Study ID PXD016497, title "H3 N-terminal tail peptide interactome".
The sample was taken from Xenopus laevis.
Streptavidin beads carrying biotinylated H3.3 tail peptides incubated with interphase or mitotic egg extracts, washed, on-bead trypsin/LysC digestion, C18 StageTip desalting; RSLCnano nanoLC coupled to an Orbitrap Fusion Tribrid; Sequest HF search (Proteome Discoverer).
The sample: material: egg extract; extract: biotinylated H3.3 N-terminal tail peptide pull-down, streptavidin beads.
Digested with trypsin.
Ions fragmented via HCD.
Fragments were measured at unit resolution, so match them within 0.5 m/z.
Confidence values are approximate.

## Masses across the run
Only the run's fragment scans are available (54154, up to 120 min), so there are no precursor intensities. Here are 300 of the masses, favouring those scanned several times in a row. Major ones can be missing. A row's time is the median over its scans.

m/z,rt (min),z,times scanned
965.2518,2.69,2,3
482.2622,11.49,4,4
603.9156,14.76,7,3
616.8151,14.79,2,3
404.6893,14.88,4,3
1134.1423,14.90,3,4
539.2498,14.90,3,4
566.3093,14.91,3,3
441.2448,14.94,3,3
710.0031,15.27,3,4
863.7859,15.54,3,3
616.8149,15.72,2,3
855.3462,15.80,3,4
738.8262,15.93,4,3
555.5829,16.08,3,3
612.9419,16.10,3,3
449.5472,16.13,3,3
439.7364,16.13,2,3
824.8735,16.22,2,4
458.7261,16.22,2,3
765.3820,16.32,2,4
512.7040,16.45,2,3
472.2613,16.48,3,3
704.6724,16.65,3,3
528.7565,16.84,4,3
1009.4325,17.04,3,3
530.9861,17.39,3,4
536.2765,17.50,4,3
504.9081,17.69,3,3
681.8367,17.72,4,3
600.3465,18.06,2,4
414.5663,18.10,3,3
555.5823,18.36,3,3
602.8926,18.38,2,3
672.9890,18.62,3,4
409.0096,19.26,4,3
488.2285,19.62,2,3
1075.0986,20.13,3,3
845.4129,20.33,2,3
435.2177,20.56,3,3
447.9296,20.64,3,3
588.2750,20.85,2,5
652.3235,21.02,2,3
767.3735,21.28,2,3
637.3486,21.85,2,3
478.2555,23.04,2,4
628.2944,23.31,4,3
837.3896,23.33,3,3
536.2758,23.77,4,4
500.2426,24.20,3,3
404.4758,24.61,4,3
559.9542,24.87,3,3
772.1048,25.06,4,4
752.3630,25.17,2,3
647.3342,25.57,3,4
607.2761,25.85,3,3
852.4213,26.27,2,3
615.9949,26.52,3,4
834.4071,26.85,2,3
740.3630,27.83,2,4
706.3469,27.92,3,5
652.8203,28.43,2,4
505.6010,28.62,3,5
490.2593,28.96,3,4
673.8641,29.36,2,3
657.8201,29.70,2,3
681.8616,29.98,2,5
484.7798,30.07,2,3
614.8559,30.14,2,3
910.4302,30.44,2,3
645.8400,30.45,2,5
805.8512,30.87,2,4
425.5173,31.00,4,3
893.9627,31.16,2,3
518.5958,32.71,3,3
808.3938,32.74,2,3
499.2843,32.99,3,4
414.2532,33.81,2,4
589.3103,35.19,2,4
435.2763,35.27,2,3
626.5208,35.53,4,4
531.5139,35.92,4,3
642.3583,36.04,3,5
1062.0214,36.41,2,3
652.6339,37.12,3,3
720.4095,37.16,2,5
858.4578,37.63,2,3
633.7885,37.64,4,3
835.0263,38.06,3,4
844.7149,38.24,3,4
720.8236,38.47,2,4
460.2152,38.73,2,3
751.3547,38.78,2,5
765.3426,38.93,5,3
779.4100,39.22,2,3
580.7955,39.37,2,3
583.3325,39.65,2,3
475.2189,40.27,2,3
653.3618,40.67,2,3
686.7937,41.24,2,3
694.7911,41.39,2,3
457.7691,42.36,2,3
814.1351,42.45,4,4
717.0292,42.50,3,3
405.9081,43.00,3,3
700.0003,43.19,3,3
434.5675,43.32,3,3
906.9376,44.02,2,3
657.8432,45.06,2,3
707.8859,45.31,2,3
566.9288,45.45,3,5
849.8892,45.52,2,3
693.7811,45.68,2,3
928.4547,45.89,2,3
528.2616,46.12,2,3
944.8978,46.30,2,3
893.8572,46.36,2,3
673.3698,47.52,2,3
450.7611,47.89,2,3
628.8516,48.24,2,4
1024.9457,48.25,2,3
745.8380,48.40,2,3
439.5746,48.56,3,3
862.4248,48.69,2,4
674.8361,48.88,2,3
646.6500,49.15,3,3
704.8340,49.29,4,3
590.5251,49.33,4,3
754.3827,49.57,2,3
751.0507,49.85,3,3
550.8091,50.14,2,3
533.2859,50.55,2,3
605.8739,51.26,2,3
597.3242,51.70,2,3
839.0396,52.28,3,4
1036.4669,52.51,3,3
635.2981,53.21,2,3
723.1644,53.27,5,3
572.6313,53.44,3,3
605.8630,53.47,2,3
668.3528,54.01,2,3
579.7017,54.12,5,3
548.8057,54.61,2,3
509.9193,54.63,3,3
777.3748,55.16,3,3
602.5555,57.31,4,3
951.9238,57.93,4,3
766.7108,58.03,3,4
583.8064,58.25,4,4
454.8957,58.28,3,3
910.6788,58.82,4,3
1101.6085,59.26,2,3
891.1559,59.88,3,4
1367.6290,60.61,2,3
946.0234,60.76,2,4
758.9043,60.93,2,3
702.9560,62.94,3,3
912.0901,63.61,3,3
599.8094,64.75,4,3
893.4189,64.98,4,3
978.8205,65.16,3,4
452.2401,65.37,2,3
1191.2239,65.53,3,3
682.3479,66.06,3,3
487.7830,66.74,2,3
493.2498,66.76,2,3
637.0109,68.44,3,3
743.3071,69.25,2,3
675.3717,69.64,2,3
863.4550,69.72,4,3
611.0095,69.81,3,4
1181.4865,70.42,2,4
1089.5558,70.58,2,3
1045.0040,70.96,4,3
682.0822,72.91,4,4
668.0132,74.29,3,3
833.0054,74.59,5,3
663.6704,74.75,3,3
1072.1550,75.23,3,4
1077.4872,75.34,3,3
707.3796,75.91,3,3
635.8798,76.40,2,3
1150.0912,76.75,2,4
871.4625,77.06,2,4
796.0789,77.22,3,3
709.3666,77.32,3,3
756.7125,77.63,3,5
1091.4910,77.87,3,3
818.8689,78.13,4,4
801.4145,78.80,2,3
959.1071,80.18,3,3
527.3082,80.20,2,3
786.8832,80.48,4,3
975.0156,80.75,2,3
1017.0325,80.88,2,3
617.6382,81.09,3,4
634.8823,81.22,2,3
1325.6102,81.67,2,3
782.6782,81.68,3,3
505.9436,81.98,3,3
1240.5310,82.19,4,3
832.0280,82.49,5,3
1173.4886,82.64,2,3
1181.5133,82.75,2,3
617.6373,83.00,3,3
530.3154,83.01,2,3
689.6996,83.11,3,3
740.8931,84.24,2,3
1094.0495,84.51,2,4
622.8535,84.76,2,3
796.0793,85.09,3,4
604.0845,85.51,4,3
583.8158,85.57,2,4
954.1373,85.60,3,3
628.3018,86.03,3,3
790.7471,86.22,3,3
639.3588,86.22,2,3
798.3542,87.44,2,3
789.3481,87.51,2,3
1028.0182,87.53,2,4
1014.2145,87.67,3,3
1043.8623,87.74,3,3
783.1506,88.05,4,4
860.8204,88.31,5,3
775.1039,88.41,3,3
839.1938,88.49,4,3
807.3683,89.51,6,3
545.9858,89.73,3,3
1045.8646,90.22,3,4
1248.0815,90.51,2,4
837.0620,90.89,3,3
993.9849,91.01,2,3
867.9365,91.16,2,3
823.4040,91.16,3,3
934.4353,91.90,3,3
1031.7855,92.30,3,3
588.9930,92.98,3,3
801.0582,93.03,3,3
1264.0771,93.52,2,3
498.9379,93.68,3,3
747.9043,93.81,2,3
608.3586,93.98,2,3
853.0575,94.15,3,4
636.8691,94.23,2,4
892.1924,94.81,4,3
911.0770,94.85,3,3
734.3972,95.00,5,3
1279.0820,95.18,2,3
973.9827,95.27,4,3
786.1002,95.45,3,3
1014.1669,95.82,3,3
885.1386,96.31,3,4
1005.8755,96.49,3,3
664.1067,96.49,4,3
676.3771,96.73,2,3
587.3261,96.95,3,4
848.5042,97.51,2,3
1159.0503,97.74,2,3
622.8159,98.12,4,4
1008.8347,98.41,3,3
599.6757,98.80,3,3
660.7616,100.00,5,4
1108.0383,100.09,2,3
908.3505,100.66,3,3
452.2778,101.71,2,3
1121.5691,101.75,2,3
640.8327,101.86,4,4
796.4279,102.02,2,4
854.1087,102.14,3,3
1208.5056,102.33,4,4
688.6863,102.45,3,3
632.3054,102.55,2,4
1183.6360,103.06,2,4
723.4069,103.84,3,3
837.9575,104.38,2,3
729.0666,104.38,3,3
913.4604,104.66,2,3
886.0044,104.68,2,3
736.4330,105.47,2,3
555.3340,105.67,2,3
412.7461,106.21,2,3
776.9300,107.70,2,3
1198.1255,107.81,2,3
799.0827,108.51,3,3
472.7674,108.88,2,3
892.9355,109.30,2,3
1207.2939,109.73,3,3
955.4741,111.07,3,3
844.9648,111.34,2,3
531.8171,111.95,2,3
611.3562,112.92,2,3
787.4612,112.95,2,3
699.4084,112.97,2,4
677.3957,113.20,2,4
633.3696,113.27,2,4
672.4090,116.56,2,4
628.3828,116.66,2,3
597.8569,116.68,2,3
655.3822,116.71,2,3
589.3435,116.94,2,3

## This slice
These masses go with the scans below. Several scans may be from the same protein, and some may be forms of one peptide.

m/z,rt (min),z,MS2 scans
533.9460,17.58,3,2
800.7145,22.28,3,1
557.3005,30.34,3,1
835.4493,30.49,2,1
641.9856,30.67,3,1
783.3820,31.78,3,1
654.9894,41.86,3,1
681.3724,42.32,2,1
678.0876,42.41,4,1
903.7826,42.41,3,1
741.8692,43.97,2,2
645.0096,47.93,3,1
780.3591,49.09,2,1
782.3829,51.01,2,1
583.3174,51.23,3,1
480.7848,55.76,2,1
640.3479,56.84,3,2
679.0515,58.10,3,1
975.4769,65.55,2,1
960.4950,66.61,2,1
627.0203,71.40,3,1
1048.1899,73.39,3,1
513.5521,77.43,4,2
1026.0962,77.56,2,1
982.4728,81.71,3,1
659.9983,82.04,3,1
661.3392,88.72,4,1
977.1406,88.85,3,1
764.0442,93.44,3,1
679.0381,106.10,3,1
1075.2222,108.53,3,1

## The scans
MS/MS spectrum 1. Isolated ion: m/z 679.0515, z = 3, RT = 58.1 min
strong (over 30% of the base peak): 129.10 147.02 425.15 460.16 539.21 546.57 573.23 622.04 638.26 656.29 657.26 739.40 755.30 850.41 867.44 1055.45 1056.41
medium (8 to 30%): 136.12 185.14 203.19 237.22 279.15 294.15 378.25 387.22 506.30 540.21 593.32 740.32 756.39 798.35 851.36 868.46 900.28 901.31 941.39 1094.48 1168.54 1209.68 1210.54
Putative IDs:
1. RFGVPVVADGGIQTVGHVVK: 0.99
From: Inosine-5'-monophosphate dehydrogenase (impdh1.L, A0A8J1MIL3)
Annotated peaks:
129.10 → a1 or y1-H2O
147.02 → y1
279.15 → b5^2
378.25 → b7^2
460.16 → b4
539.21 → y5
638.26 → y6
656.29 → b6
657.26 → b6 iso1
739.40 → y7
740.32 → y7 iso1
755.30 → b7
798.35 → a8
850.41 → y8-NH3
851.36 → y8-NH3 iso1
867.44 → y8
868.46 → y8 iso1
941.39 → b9
1055.45 → b11
1056.41 → b11 iso1
1094.48 → y11
1168.54 → b12
1209.68 → y12
1210.54 → y12 iso1

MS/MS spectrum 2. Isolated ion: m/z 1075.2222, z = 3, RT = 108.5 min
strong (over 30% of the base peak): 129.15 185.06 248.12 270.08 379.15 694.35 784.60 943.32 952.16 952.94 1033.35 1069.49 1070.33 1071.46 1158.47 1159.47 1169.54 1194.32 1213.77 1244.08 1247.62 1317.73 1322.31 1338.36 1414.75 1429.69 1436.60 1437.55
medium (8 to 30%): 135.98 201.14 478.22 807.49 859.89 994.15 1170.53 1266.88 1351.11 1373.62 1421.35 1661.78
Putative IDs:
1. LVGIVTSRDIDFLTEKDYSTYLSEVMTK: 0.90
From: Inosine-5'-monophosphate dehydrogenase (impdh1.L, A0A8J1MIL3)
Annotated peaks:
135.98 → imm Y
185.06 → a2
248.12 → y2
270.08 → b3
379.15 → y3
478.22 → y4
694.35 → y6
807.49 → y7
952.16 → b17^2
1033.35 → b18^2
1069.49 → precursor-H2O^3
1071.46 → y9
1158.47 → y10
1159.47 → y10 iso1
1169.54 → b11
1170.53 → b11 iso1
1373.62 → b24^2
1421.35 → y24^2
1429.69 → b13
1436.60 → y12
1437.55 → y12 iso1

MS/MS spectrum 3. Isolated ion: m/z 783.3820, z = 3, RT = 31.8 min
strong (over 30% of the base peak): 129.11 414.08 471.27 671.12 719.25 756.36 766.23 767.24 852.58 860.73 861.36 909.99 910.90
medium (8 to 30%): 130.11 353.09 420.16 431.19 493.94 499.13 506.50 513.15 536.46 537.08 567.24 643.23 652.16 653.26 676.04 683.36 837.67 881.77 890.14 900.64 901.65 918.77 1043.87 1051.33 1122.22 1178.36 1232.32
Putative IDs: unassigned

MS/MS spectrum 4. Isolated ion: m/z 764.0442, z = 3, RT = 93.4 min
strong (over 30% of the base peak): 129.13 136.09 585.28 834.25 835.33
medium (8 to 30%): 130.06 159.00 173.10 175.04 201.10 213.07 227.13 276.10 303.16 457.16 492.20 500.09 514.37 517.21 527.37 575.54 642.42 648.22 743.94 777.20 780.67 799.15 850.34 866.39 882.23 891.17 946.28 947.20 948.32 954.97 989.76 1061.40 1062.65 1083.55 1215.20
Putative IDs:
1. VGIGAFPTEQNNDIGEMLQTR: 0.90
From: Adenylosuccinate synthetase isozyme 2 (adss2, Q7ZY87)
Annotated peaks:
129.13 → a2
175.04 → y1
276.10 → y2
500.09 → y4-NH3
517.21 → y4
642.42 → b7
648.22 → y5
777.20 → y6
834.25 → y7
835.33 → y7 iso1
947.20 → y8 or y16^2

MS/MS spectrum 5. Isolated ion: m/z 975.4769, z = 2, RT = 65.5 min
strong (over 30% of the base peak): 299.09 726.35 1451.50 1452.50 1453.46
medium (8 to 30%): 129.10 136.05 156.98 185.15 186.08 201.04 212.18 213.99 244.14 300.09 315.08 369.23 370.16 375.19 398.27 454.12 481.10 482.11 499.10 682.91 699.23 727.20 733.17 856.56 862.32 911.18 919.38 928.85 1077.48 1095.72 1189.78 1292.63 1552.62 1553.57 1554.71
Putative IDs:
1. ALNVTPNYSQEAEDALSK: 0.90
From: a variant or close relative of Tetratricopeptide repeat protein 5 OB fold domain-containing protein (ttc5.S, A0A974DW49)
Annotated peaks:
129.10 → y1-H2O
136.05 → imm Y
156.98 → a2
185.15 → b2
299.09 → b3
370.16 → a4
398.27 → b4
481.10 → b5-H2O
482.11 → b5-NH3
499.10 → b5
726.35 → y13^2
733.17 → y7
862.32 → y8
1077.48 → y10
1451.50 → y13
1452.50 → y13 iso1
1552.62 → y14
1553.57 → y14 iso1

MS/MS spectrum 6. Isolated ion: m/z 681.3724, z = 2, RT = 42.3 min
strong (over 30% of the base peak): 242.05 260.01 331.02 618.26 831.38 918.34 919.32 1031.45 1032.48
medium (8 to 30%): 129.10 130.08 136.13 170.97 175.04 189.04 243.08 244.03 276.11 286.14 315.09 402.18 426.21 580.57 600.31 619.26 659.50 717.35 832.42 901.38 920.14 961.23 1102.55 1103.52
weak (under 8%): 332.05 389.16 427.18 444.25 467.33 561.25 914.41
Putative IDs:
1. TSAALSNVGTAITR: 0.99
From: a variant or close relative of Tpd52 like 2b (XELAEV_18043622mg, A0A974H2I4)
Annotated peaks:
170.97 → b2-H2O
175.04 → y1
189.04 → b2
242.05 → b3-H2O
260.01 → b3
276.11 → y2
331.02 → b4
389.16 → y3
426.21 → b5-H2O
444.25 → b5
561.25 → y5
600.31 → y6-H2O
618.26 → y6
619.26 → y6 iso1
717.35 → y7
831.38 → y8
832.42 → y8 iso1
901.38 → y9-NH3
918.34 → y9
919.32 → y9 iso1
1031.45 → y10
1032.48 → y10 iso1
1102.55 → y11
1103.52 → y11 iso1

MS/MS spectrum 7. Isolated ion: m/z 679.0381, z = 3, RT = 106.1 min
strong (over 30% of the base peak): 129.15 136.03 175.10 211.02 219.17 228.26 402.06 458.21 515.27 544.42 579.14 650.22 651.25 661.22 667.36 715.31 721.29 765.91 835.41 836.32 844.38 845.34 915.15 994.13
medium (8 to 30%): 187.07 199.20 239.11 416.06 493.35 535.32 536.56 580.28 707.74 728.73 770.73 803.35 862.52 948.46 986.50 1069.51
Putative IDs:
1. MSLKEALAAATINAAYALGR: 0.99
From: Probable imidazolonepropionase (amdhd1, Q561L6)
Annotated peaks:
136.03 → imm Y
175.10 → y1
219.17 → b2
416.06 → y4
458.21 → b9^2
535.32 → b11-H2O^2
544.42 → b11^2
579.14 → y5
580.28 → y5 iso1
650.22 → y6
721.29 → y7
728.73 → b15^2
835.41 → y8
844.38 → b8
948.46 → y9
986.50 → b10
1069.51 → b11-H2O

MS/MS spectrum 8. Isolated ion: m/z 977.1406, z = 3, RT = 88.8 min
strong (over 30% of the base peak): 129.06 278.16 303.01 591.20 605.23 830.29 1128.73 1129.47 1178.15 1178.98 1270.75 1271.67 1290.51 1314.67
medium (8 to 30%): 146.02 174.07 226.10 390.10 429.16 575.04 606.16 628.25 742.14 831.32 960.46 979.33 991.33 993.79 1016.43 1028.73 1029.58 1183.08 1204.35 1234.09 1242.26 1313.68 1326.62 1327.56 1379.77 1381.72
Putative IDs:
1. [Acetyl]-MESGQVAEFRPVELGGQELPKPDDMK: 0.90
From: HSac2 domain-containing protein (XELAEV_18029605mg, A0A974CSD8)
Annotated peaks:
129.06 → y1-H2O
146.02 → a1
174.07 → b1
278.16 → y2
303.01 → b2
390.10 → b3
429.16 → b4-H2O
605.23 → y5
606.16 → y5 iso1
830.29 → y7
831.32 → y7 iso1
993.79 → b18^2
1028.73 → y18^2
1128.73 → y20^2
1178.15 → y21^2
1242.26 → y22^2
1270.75 → y23^2
1314.67 → y12
1326.62 → b24^2

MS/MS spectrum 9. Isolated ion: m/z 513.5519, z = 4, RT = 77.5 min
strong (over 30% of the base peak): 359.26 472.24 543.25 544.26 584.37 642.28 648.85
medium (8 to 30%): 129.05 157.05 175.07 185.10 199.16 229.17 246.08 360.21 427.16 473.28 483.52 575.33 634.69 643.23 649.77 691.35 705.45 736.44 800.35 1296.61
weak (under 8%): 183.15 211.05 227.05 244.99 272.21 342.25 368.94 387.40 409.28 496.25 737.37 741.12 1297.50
Putative IDs:
1. KGKLPIVNDSDELVAIIAR: 0.99
From: Inosine-5'-monophosphate dehydrogenase (impdh1.L, A0A8J1MIL3)
Annotated peaks:
157.05 → y1-H2O
175.07 → y1
246.08 → y2
272.21 → y5^2
342.25 → y3-NH3
359.26 → y3
360.21 → y3 iso1
368.94 → b7^2
409.28 → b4-H2O
427.16 → b4
472.24 → y4
473.28 → y4 iso1
483.52 → b9^2
496.25 → a5
543.25 → y5
544.26 → y5 iso1
575.33 → b11-H2O^2
584.37 → b11^2
642.28 → y6
643.23 → y6 iso1
648.85 → b12^2
705.45 → b13^2
736.44 → b7
1296.61 → b12
1297.50 → b12 iso1

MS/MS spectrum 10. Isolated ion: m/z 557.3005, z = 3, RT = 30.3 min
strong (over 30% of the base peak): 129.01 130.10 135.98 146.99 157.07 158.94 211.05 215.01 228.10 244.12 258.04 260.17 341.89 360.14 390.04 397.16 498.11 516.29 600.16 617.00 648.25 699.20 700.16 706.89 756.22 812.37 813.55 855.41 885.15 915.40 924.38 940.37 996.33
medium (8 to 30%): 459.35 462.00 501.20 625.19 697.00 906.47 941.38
Putative IDs:
1. TGVSGNTIQLSTNHIK: 0.99
From: Piwi-like protein 1 (XELAEV_18014073mg, A0A974DSV2)
Annotated peaks:
129.01 → y1-H2O
146.99 → y1
158.94 → b2
258.04 → b3
260.17 → y2
397.16 → y3
462.00 → y8-H2O^2 or y8-NH3^2
498.11 → b6-H2O
516.29 → b6
697.00 → b14-H2O^2
699.20 → y6
706.89 → y13^2
756.22 → y14^2
812.37 → y7
940.37 → y8
941.38 → y8 iso1

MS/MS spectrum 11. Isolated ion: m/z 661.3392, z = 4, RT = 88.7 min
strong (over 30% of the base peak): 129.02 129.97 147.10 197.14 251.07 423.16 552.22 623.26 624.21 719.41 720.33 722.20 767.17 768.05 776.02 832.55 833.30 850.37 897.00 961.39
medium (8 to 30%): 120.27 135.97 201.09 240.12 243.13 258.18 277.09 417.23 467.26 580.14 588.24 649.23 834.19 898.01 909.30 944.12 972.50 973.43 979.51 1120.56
Putative IDs:
1. LHTDISELENRELLEQVAEFEK: 0.99
From: Leucine zipper transcription factor-like protein 1 (XELAEV_18031302mg, A0A974HFM3)
Annotated peaks:
129.02 → y1-H2O
147.10 → y1
251.07 → b2
258.18 → y2-H2O
277.09 → y4^2
423.16 → y3
467.26 → b4
552.22 → y4
580.14 → b5
623.26 → y5
624.21 → y5 iso1
649.23 → b6-H2O
719.41 → b12^2
722.20 → y6
776.02 → b13^2
832.55 → b14^2
850.37 → y7
897.00 → b15^2
909.30 → b8
961.39 → b16^2 or y8-H2O
979.51 → y8

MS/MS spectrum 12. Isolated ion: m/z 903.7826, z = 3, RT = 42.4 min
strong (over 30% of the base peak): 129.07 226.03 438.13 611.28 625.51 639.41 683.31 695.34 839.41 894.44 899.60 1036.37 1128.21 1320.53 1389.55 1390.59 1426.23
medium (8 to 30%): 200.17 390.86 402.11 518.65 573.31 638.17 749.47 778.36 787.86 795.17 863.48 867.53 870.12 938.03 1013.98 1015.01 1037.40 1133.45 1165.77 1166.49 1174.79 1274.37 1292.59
Putative IDs:
1. KEQEPAPPQDTVPQQPNDYLMRK: 0.90
From: HSac2 domain-containing protein (XELAEV_18029605mg, A0A974CSD8)
Annotated peaks:
129.07 → y1-H2O
390.86 → b7^2
518.65 → y8^2
611.28 → b11^2
683.31 → b6
695.34 → y11^2
795.17 → y13^2
1013.98 → y17^2
1036.37 → y8
1037.40 → y8 iso1
1292.59 → y10
1320.53 → b12
1389.55 → y11
1390.59 → y11 iso1

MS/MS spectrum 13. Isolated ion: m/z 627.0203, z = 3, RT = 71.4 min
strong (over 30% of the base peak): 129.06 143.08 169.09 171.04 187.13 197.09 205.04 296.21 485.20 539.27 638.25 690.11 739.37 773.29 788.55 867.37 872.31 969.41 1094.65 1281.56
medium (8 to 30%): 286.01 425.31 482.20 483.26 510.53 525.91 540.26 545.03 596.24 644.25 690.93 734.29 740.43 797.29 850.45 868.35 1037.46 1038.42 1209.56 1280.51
Compared with scan 1, this peptide measures about 156.09 Da lighter. The peaks in common include scan 1's y5, y6, y7, y8, y11 and y12.
Putative IDs:
1. FGVPVVADGGIQTVGHVVK: 0.99
From: Inosine-5'-monophosphate dehydrogenase (impdh1.L, A0A8J1MIL3)
Annotated peaks:
129.06 → y1-H2O
205.04 → b2
286.01 → b3-H2O
482.20 → y4
525.91 → y16^3
539.27 → y5
540.26 → y5 iso1
596.24 → y12-H2O^2
638.25 → y6
690.11 → y14^2 or b15-H2O^2
739.37 → y7
740.43 → y7 iso1
788.55 → y16^2
850.45 → y8-NH3
867.37 → y8
868.35 → y8 iso1
1037.46 → y10
1094.65 → y11
1209.56 → y12
1280.51 → y13

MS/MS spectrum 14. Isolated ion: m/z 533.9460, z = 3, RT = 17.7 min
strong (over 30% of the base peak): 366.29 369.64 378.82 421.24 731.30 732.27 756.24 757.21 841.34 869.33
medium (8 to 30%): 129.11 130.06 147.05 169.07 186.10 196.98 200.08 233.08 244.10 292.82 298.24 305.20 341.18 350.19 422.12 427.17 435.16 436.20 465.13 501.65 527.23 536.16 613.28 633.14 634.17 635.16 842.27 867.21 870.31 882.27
Putative IDs:
1. NRHGFSGIPVTETGK: 0.99
From: Inosine-5'-monophosphate dehydrogenase (impdh1.L, A0A8J1MIL3)
Annotated peaks:
129.11 → y1-H2O
147.05 → y1
186.10 → y2-H2O
233.08 → b4^2
305.20 → y3
350.19 → b6^2
366.29 → y7^2
369.64 → b7-H2O^2
378.82 → b7^2
435.16 → b8^2
465.13 → b4
634.17 → y6
731.30 → y7
732.27 → y7 iso1
756.24 → b7
757.21 → b7 iso1
869.33 → b8
870.31 → b8 iso1

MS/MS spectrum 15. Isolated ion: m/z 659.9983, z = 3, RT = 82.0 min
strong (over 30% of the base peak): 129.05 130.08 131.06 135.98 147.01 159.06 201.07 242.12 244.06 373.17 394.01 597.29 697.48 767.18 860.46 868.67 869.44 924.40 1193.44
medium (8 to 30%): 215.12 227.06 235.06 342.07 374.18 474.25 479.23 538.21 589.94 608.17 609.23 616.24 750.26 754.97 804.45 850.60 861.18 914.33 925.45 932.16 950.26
Putative IDs:
1. LQEVDSIWKEFETPEK: 0.99
From: Nucleolar protein 58 (nop58.S, A0A8J0U0R3)
Annotated peaks:
129.05 → y1-H2O
147.01 → y1
159.06 → imm W
242.12 → b2
373.17 → y3
374.18 → y3 iso1
474.25 → y4
597.29 → y9^2
697.48 → y11^2
750.26 → y6
754.97 → y12^2
804.45 → y13^2
868.67 → y14^2
1193.44 → y9

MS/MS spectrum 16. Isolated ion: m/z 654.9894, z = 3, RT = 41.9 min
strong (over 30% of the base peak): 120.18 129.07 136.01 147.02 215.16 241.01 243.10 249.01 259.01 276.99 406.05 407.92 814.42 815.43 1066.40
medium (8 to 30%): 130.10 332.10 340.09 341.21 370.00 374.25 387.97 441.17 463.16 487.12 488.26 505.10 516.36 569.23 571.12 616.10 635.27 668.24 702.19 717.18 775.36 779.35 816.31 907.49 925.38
Putative IDs:
1. FEEVEEEEQPTEIKVK: 0.99
From: Nucleolar protein 58 (nop58.S, A0A8J0U0R3)
Annotated peaks:
120.18 → imm F
129.07 → y1-H2O
147.02 → y1
249.01 → a2
259.01 → b2-H2O
276.99 → b2
374.25 → y3
387.97 → b3-H2O
406.05 → b3
407.92 → y7^2
505.10 → b4
616.10 → b5-H2O or y5
717.18 → y6
779.35 → y13^2
814.42 → y7
815.43 → y7 iso1
925.38 → y8-NH3

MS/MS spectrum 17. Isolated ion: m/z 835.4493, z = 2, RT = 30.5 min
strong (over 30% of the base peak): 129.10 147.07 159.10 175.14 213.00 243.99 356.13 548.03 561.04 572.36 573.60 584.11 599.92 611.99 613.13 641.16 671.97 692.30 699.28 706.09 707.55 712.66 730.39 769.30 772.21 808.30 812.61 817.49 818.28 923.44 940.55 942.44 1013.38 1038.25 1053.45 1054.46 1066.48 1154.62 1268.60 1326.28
Same neutral mass as scan 10, in a different charge state and at about the same time. The peaks in common include that scan's b2, y1, y6, y7 and y8.
Putative IDs:
1. TGVSGNTIQLSTNHIK: 0.99
From: Piwi-like protein 1 (XELAEV_18014073mg, A0A974DSV2)
Annotated peaks:
129.10 → y1-H2O
147.07 → y1
159.10 → b2
699.28 → y6
730.39 → b8
812.61 → y7
940.55 → y8
1053.45 → y9
1154.62 → y10
1268.60 → y11

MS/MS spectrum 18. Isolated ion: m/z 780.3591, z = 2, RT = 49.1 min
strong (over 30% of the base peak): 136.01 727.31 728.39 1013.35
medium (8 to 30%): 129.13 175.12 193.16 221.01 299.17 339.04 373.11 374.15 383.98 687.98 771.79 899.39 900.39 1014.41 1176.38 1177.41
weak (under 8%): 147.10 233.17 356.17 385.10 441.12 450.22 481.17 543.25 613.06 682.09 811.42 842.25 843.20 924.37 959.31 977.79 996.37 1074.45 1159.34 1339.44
Putative IDs:
1. GYYYNGDPSGLPTR: 0.99
From: Ubiquitin-like modifier-activating enzyme ATG7 (LOC108704011, A0A8J1MYJ6)
Annotated peaks:
136.01 → imm Y
175.12 → y1
193.16 → a2
221.01 → b2
373.11 → y3
374.15 → y3 iso1
383.98 → b3
385.10 → b3 iso1
441.12 → y9-H2O^2
450.22 → y9^2
543.25 → y5
727.31 → y7
728.39 → y7 iso1
842.25 → y8
899.39 → y9
900.39 → y9 iso1
996.37 → y10-NH3
1013.35 → y10
1014.41 → y10 iso1
1074.45 → b10
1176.38 → y11
1177.41 → y11 iso1
1339.44 → y12

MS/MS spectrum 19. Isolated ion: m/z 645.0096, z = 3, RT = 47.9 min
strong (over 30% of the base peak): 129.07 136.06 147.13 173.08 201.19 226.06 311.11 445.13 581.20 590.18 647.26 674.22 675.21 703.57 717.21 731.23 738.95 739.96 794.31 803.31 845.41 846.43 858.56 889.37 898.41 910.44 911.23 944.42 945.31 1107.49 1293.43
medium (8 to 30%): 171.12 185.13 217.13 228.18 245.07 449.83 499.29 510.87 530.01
Putative IDs:
1. ISQQALNAYVQAERVDK: 0.99
From: Tetratricopeptide repeat protein 5 OB fold domain-containing protein (ttc5.S, A0A974DW49)
Annotated peaks:
129.07 → y1-H2O
136.06 → imm Y
147.13 → y1
173.08 → a2
201.19 → b2
245.07 → y2-NH3
311.11 → b3-H2O
499.29 → y4-H2O
530.01 → y14-H2O^3 or y14-NH3^3
590.18 → y10^2
647.26 → y11^2
703.57 → y12^2
717.21 → y6
738.95 → y13^2
803.31 → y14^2
845.41 → y7
846.43 → y7 iso1
910.44 → y16^2
944.42 → y8
945.31 → y8 iso1
1107.49 → y9

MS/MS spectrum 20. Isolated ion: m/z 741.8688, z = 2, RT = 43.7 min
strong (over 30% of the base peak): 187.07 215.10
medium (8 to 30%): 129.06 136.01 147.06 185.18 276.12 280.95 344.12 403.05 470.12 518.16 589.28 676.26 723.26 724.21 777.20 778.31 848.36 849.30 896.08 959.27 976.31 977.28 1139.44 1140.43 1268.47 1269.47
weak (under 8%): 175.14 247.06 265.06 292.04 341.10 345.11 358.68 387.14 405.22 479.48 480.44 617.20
Putative IDs:
1. TIEYQATSALEEK: 0.99
From: Leucine zipper transcription factor-like protein 1 (XELAEV_18031302mg, A0A974HFM3)
Annotated peaks:
129.06 → y1-H2O
136.01 → imm Y
147.06 → y1
187.07 → a2
215.10 → b2
276.12 → y2
344.12 → b3
387.14 → y3-H2O
405.22 → y3
518.16 → y4
589.28 → y5
617.20 → b5-H2O
676.26 → y6
777.20 → y7
778.31 → y7 iso1
848.36 → y8
849.30 → y8 iso1
976.31 → y9
977.28 → y9 iso1
1139.44 → y10
1140.43 → y10 iso1
1268.47 → y11
1269.47 → y11 iso1

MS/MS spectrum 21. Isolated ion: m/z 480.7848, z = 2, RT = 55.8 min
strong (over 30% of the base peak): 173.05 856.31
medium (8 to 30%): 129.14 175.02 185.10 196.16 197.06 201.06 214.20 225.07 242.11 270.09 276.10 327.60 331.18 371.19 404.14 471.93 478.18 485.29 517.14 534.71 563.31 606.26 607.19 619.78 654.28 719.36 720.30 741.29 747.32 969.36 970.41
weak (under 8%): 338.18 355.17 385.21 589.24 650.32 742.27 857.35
Putative IDs:
1. QLLQFVGR: 0.99
From: Piwi-like protein 1 (XELAEV_18014073mg, A0A974DSV2)
Annotated peaks:
175.02 → y1
214.20 → a2 or y2-H2O
225.07 → b2-NH3
242.11 → b2
331.18 → y3
338.18 → b3-NH3
355.17 → b3
471.93 → precursor-H2O^2
478.18 → y4
589.24 → y5-NH3
606.26 → y5
719.36 → y6

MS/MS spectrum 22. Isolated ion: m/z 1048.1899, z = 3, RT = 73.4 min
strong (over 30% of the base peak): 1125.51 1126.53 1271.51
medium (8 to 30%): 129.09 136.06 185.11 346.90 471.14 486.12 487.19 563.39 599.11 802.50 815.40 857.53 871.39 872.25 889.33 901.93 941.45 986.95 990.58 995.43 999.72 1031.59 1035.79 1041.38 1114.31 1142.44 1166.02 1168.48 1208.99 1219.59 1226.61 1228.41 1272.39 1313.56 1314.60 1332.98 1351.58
Putative IDs:
1. KDQNSEINGGVEPTTSTASTPSPSADLLGLR: 0.90
From: AP-2 complex subunit alpha (ap2a1.L, A0A1L8FNQ2)
Annotated peaks:
471.14 → y9^2
486.12 → b4
563.39 → y11^2
815.40 → b7
871.39 → b17-NH3^2 or b17-H2O^2
941.45 → y9
1125.51 → y11
1126.53 → y11 iso1
1142.44 → b11
1226.61 → y12
1271.51 → b12
1272.39 → b12 iso1
1313.56 → y13
1314.60 → y13 iso1
1351.58 → b13-NH3

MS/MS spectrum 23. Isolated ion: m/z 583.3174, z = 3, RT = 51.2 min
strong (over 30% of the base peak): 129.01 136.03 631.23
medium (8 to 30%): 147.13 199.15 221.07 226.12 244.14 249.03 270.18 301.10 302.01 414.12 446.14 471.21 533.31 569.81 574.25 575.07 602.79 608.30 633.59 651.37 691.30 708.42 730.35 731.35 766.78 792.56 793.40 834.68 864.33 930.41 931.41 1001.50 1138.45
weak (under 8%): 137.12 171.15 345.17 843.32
Putative IDs:
1. YGLIYHASLVGQTTPK: 0.99
From: Nucleolar protein 58 (nop58.S, A0A8J0U0R3)
Annotated peaks:
129.01 → y1-H2O
136.03 → imm Y
147.13 → y1
221.07 → b2
226.12 → y2-H2O
244.14 → y2
345.17 → y3
446.14 → y4
569.81 → y11^2
574.25 → y5
631.23 → y6
651.37 → y12^2
730.35 → y7
731.35 → y7 iso1
793.40 → y15^2
843.32 → y8
930.41 → y9
931.41 → y9 iso1
1001.50 → y10
1138.45 → y11

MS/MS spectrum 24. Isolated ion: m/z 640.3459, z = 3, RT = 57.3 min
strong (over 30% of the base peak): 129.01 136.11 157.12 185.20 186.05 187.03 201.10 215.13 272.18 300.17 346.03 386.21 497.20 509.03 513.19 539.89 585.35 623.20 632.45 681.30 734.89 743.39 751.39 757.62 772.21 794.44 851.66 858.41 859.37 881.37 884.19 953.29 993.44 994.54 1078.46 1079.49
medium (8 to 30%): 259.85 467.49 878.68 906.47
Putative IDs:
1. LASKPTQDGYDSAALLLR: 0.99
From: RBR-type E3 ubiquitin transferase (XELAEV_18010214mg, A0A974DVV2)
Annotated peaks:
136.11 → imm Y
157.12 → a2 or y1-H2O
185.20 → b2
201.10 → y3^2 or b4^2
272.18 → b3
497.20 → b5
539.89 → y10^2
585.35 → y5
632.45 → b12^2
743.39 → y7
858.41 → y8
1078.46 → y10

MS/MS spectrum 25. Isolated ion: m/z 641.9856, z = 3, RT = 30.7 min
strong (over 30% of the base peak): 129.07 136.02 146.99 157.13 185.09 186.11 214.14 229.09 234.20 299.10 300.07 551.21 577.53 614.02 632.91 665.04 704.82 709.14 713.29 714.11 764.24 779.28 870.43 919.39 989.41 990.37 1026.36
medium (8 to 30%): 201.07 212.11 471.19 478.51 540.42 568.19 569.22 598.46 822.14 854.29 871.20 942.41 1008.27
Putative IDs:
1. ALNVTPNHSQEAEDALSK: 0.90
From: Tetratricopeptide repeat protein 5 OB fold domain-containing protein (ttc5.S, A0A974DW49)
Annotated peaks:
129.07 → y1-H2O
146.99 → y1
157.13 → a2
185.09 → b2
234.20 → y2
299.10 → b3
471.19 → a5
568.19 → a6
665.04 → y12^2
713.29 → y13^2
764.24 → y14^2
870.43 → y16^2
990.37 → y9

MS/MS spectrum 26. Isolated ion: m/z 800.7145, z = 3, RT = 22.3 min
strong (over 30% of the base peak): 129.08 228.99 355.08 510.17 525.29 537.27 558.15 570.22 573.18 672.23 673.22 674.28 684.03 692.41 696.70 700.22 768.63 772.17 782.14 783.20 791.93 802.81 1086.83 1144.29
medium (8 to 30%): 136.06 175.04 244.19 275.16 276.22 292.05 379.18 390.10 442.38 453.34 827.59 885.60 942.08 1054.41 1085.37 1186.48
Putative IDs:
1. IDSSDSTDQHKEGDIVTAPTQR: 0.90
From: 5'-3' exoribonuclease 1 (xrn1.L, A0A1L8GAL1)
Annotated peaks:
175.04 → y1
228.99 → b2
672.23 → b12^2
673.22 → y6
674.28 → y6 iso1
700.22 → b20^3
772.17 → y7
885.60 → y8
942.08 → y17^2
1086.83 → y20^2
1144.29 → y21^2
1186.48 → y11

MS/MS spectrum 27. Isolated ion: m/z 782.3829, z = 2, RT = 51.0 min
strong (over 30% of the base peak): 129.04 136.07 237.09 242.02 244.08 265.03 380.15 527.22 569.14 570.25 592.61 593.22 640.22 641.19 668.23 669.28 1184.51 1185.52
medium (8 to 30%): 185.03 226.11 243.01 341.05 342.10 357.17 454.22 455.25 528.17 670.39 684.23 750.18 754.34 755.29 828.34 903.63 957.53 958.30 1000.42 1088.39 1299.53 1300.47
Putative IDs:
1. TYDPSGDSTLPSVPK: 0.99
From: Nucleolar protein 58 (nop58.S, A0A8J0U0R3)
Annotated peaks:
129.04 → y1-H2O
136.07 → imm Y
226.11 → y2-H2O
237.09 → a2
244.08 → y2
265.03 → b2
380.15 → b3
527.22 → y5
528.17 → y5 iso1
592.61 → y12^2
640.22 → y6
828.34 → y8
1000.42 → y10
1184.51 → y12
1299.53 → y13

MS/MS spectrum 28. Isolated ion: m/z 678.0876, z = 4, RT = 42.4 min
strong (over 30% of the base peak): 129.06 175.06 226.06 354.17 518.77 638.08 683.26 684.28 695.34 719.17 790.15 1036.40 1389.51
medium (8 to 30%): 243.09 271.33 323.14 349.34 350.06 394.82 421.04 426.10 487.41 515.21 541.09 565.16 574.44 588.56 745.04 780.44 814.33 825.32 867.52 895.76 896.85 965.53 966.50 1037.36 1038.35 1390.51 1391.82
The same neutral mass as scan 12, in a different charge state and at about the same time. The peaks in common include scan 12's b6, y8, y8^2, y11 and y11^2.
Putative IDs:
1. KEQEPAPPQDTVPQQPNDYLMRK: 0.90
From: HSac2 domain-containing protein (XELAEV_18029605mg, A0A974CSD8)
Annotated peaks:
129.06 → y1-H2O
515.21 → b4
518.77 → y8^2
683.26 → b6
684.28 → b6 iso1
695.34 → y11^2
745.04 → y12^2
780.44 → b7
825.32 → y6
965.53 → y16^2
1036.40 → y8
1037.36 → y8 iso1
1389.51 → y11
1390.51 → y11 iso1

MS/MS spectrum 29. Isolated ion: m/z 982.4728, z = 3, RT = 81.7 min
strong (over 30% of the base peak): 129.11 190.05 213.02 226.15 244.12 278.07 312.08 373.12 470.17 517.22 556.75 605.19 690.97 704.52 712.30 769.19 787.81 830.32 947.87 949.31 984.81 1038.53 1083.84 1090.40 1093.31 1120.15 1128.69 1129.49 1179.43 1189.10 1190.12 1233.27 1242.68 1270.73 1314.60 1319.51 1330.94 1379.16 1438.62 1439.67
Against scan 8, the neutral mass is about 16.00 Da heavier. The peaks in common include scan 8's y2, y5, y7, y12, y20^2 and y23^2. Moved by the same mass: scan 8's b1 to 190.05.
Putative IDs:
1. [Acetyl]-M[Oxidation]ESGQVAEFRPVELGGQELPKPDDMK: 0.90
From: HSac2 domain-containing protein (XELAEV_18029605mg, A0A974CSD8)
Annotated peaks:
129.11 → y1-H2O
190.05 → b1
278.07 → y2
605.19 → y5
830.32 → y7
1093.31 → y19^2
1128.69 → y20^2
1270.73 → y23^2
1314.60 → y12
1379.16 → y25^2

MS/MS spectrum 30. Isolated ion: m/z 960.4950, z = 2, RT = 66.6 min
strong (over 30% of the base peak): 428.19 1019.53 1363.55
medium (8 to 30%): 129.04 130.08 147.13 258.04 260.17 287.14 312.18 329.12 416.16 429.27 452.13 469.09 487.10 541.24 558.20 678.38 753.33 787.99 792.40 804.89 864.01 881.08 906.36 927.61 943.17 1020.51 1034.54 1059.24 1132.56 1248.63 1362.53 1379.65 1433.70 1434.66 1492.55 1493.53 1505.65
Putative IDs:
1. SAQEAADDIINNHLPALK: 0.99
From: Probable imidazolonepropionase (amdhd1, Q561L6)
Annotated peaks:
129.04 → y1-H2O
147.13 → y1
260.17 → y2
287.14 → b3
416.16 → b4
428.19 → y4
429.27 → y4 iso1
469.09 → b5-H2O
487.10 → b5
541.24 → y5
558.20 → b6
678.38 → y6
753.33 → y14^2
792.40 → y7
906.36 → y8
1019.53 → y9
1020.51 → y9 iso1
1132.56 → y10
1362.53 → y12 or b13-NH3
1379.65 → b13
1433.70 → y13
1434.66 → y13 iso1
1492.55 → b14
1493.53 → b14 iso1

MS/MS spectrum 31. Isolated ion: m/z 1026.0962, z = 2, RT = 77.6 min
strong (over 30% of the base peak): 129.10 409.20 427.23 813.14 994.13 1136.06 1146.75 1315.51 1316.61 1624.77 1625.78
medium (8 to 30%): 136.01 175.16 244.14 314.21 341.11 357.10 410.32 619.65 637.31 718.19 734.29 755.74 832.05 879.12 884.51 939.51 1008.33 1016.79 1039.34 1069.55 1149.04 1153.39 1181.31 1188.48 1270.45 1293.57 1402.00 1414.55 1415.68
Putative IDs:
1. KGKLPIVNDSDELVAIIAR: 0.90
From: Inosine-5'-monophosphate dehydrogenase (impdh1.L, A0A8J1MIL3)
Annotated peaks:
175.16 → y1
314.21 → b3
341.11 → y3-H2O
409.20 → b4-H2O
410.32 → b4-H2O iso1
427.23 → b4
637.31 → b6
813.14 → y15^2
884.51 → y8
1016.79 → precursor-H2O^2
1069.55 → y10-NH3
1315.51 → y12
1414.55 → y13
1415.68 → y13 iso1
1624.77 → y15
1625.78 → y15 iso1

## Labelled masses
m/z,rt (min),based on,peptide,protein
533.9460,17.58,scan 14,NRHGFSGIPVTETGK,impdh1.L
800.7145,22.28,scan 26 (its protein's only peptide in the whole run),IDSSDSTDQHKEGDIVTAPTQR,xrn1.L (rests on one peptide)
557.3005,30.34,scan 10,TGVSGNTIQLSTNHIK,Piwi-like protein 1 (A0A974DSV2)
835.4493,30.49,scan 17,TGVSGNTIQLSTNHIK,Piwi-like protein 1 (A0A974DSV2)
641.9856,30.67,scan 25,ALNVTPNHSQEAEDALSK,ttc5.S
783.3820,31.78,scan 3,not assigned,-
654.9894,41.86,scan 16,FEEVEEEEQPTEIKVK,nop58.S
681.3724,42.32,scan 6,TSAALSNVGTAITR,a variant or close relative of Tpd52 like 2b (A0A974H2I4)
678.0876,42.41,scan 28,KEQEPAPPQDTVPQQPNDYLMRK,HSac2 domain-containing protein (A0A974CSD8)
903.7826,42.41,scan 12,KEQEPAPPQDTVPQQPNDYLMRK,HSac2 domain-containing protein (A0A974CSD8)
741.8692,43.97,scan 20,TIEYQATSALEEK,Leucine zipper transcription factor-like protein 1 (A0A974HFM3)
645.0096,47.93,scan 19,ISQQALNAYVQAERVDK,ttc5.S
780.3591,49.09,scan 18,GYYYNGDPSGLPTR,Ubiquitin-like modifier-activating enzyme ATG7 (A0A8J1MYJ6)
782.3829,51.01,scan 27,TYDPSGDSTLPSVPK,nop58.S
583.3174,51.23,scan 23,YGLIYHASLVGQTTPK,nop58.S
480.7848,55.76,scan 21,QLLQFVGR,Piwi-like protein 1 (A0A974DSV2)
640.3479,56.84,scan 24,LASKPTQDGYDSAALLLR,RBR-type E3 ubiquitin transferase (A0A974DVV2)
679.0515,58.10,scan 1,RFGVPVVADGGIQTVGHVVK,impdh1.L
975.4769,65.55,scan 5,ALNVTPNYSQEAEDALSK,a variant or close relative of ttc5.S
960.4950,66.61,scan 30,SAQEAADDIINNHLPALK,amdhd1
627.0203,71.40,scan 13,FGVPVVADGGIQTVGHVVK,impdh1.L
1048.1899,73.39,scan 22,KDQNSEINGGVEPTTSTASTPSPSADLLGLR,ap2a1.L
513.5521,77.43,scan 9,KGKLPIVNDSDELVAIIAR,impdh1.L
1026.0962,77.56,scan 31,KGKLPIVNDSDELVAIIAR,impdh1.L
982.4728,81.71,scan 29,[Acetyl]-M[Oxidation]ESGQVAEFRPVELGGQELPKPDDMK,HSac2 domain-containing protein (A0A974CSD8)
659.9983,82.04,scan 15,LQEVDSIWKEFETPEK,nop58.S
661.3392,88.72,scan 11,LHTDISELENRELLEQVAEFEK,Leucine zipper transcription factor-like protein 1 (A0A974HFM3)
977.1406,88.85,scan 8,[Acetyl]-MESGQVAEFRPVELGGQELPKPDDMK,HSac2 domain-containing protein (A0A974CSD8)
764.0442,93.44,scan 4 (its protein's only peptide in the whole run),VGIGAFPTEQNNDIGEMLQTR,adss2 (rests on one peptide)
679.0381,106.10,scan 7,MSLKEALAAATINAAYALGR,amdhd1
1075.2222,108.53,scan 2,LVGIVTSRDIDFLTEKDYSTYLSEVMTK,impdh1.L

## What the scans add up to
- Scans 1, 2, 9, 13, 14 and 31: 5 peptides of Inosine-5'-monophosphate dehydrogenase (impdh1.L, A0A8J1MIL3). These scans cover residues 231-245, 250-277, 302-320 and 452-471 of its 641 residues.
- Scans 5, 19 and 25: 3 peptides of Tetratricopeptide repeat protein 5 OB fold domain-containing protein (ttc5.S, A0A974DW49) or of its close relatives.
- Scans 7 and 30: 2 peptides of Probable imidazolonepropionase (amdhd1, Q561L6). These scans cover residues 199-216 and 357-376 of its 438 residues.
- Scans 8, 12, 28 and 29: 2 peptides of HSac2 domain-containing protein (XELAEV_18029605mg, A0A974CSD8). These scans cover residues 1-26 and 32-54 of its 264 residues.
- Scans 10, 17 and 21: 2 peptides of Piwi-like protein 1 (XELAEV_18014073mg, A0A974DSV2). These scans cover residues 119-134 and 459-466 of its 872 residues.
- Scans 11 and 20: 2 peptides of Leucine zipper transcription factor-like protein 1 (XELAEV_18031302mg, A0A974HFM3). These scans cover residues 98-119 and 170-182 of its 299 residues.
- Scans 15, 16, 23 and 27: 4 peptides of Nucleolar protein 58 (nop58.S, A0A8J0U0R3). These scans cover residues 22-37, 339-354, 428-442 and 446-461 of its 533 residues.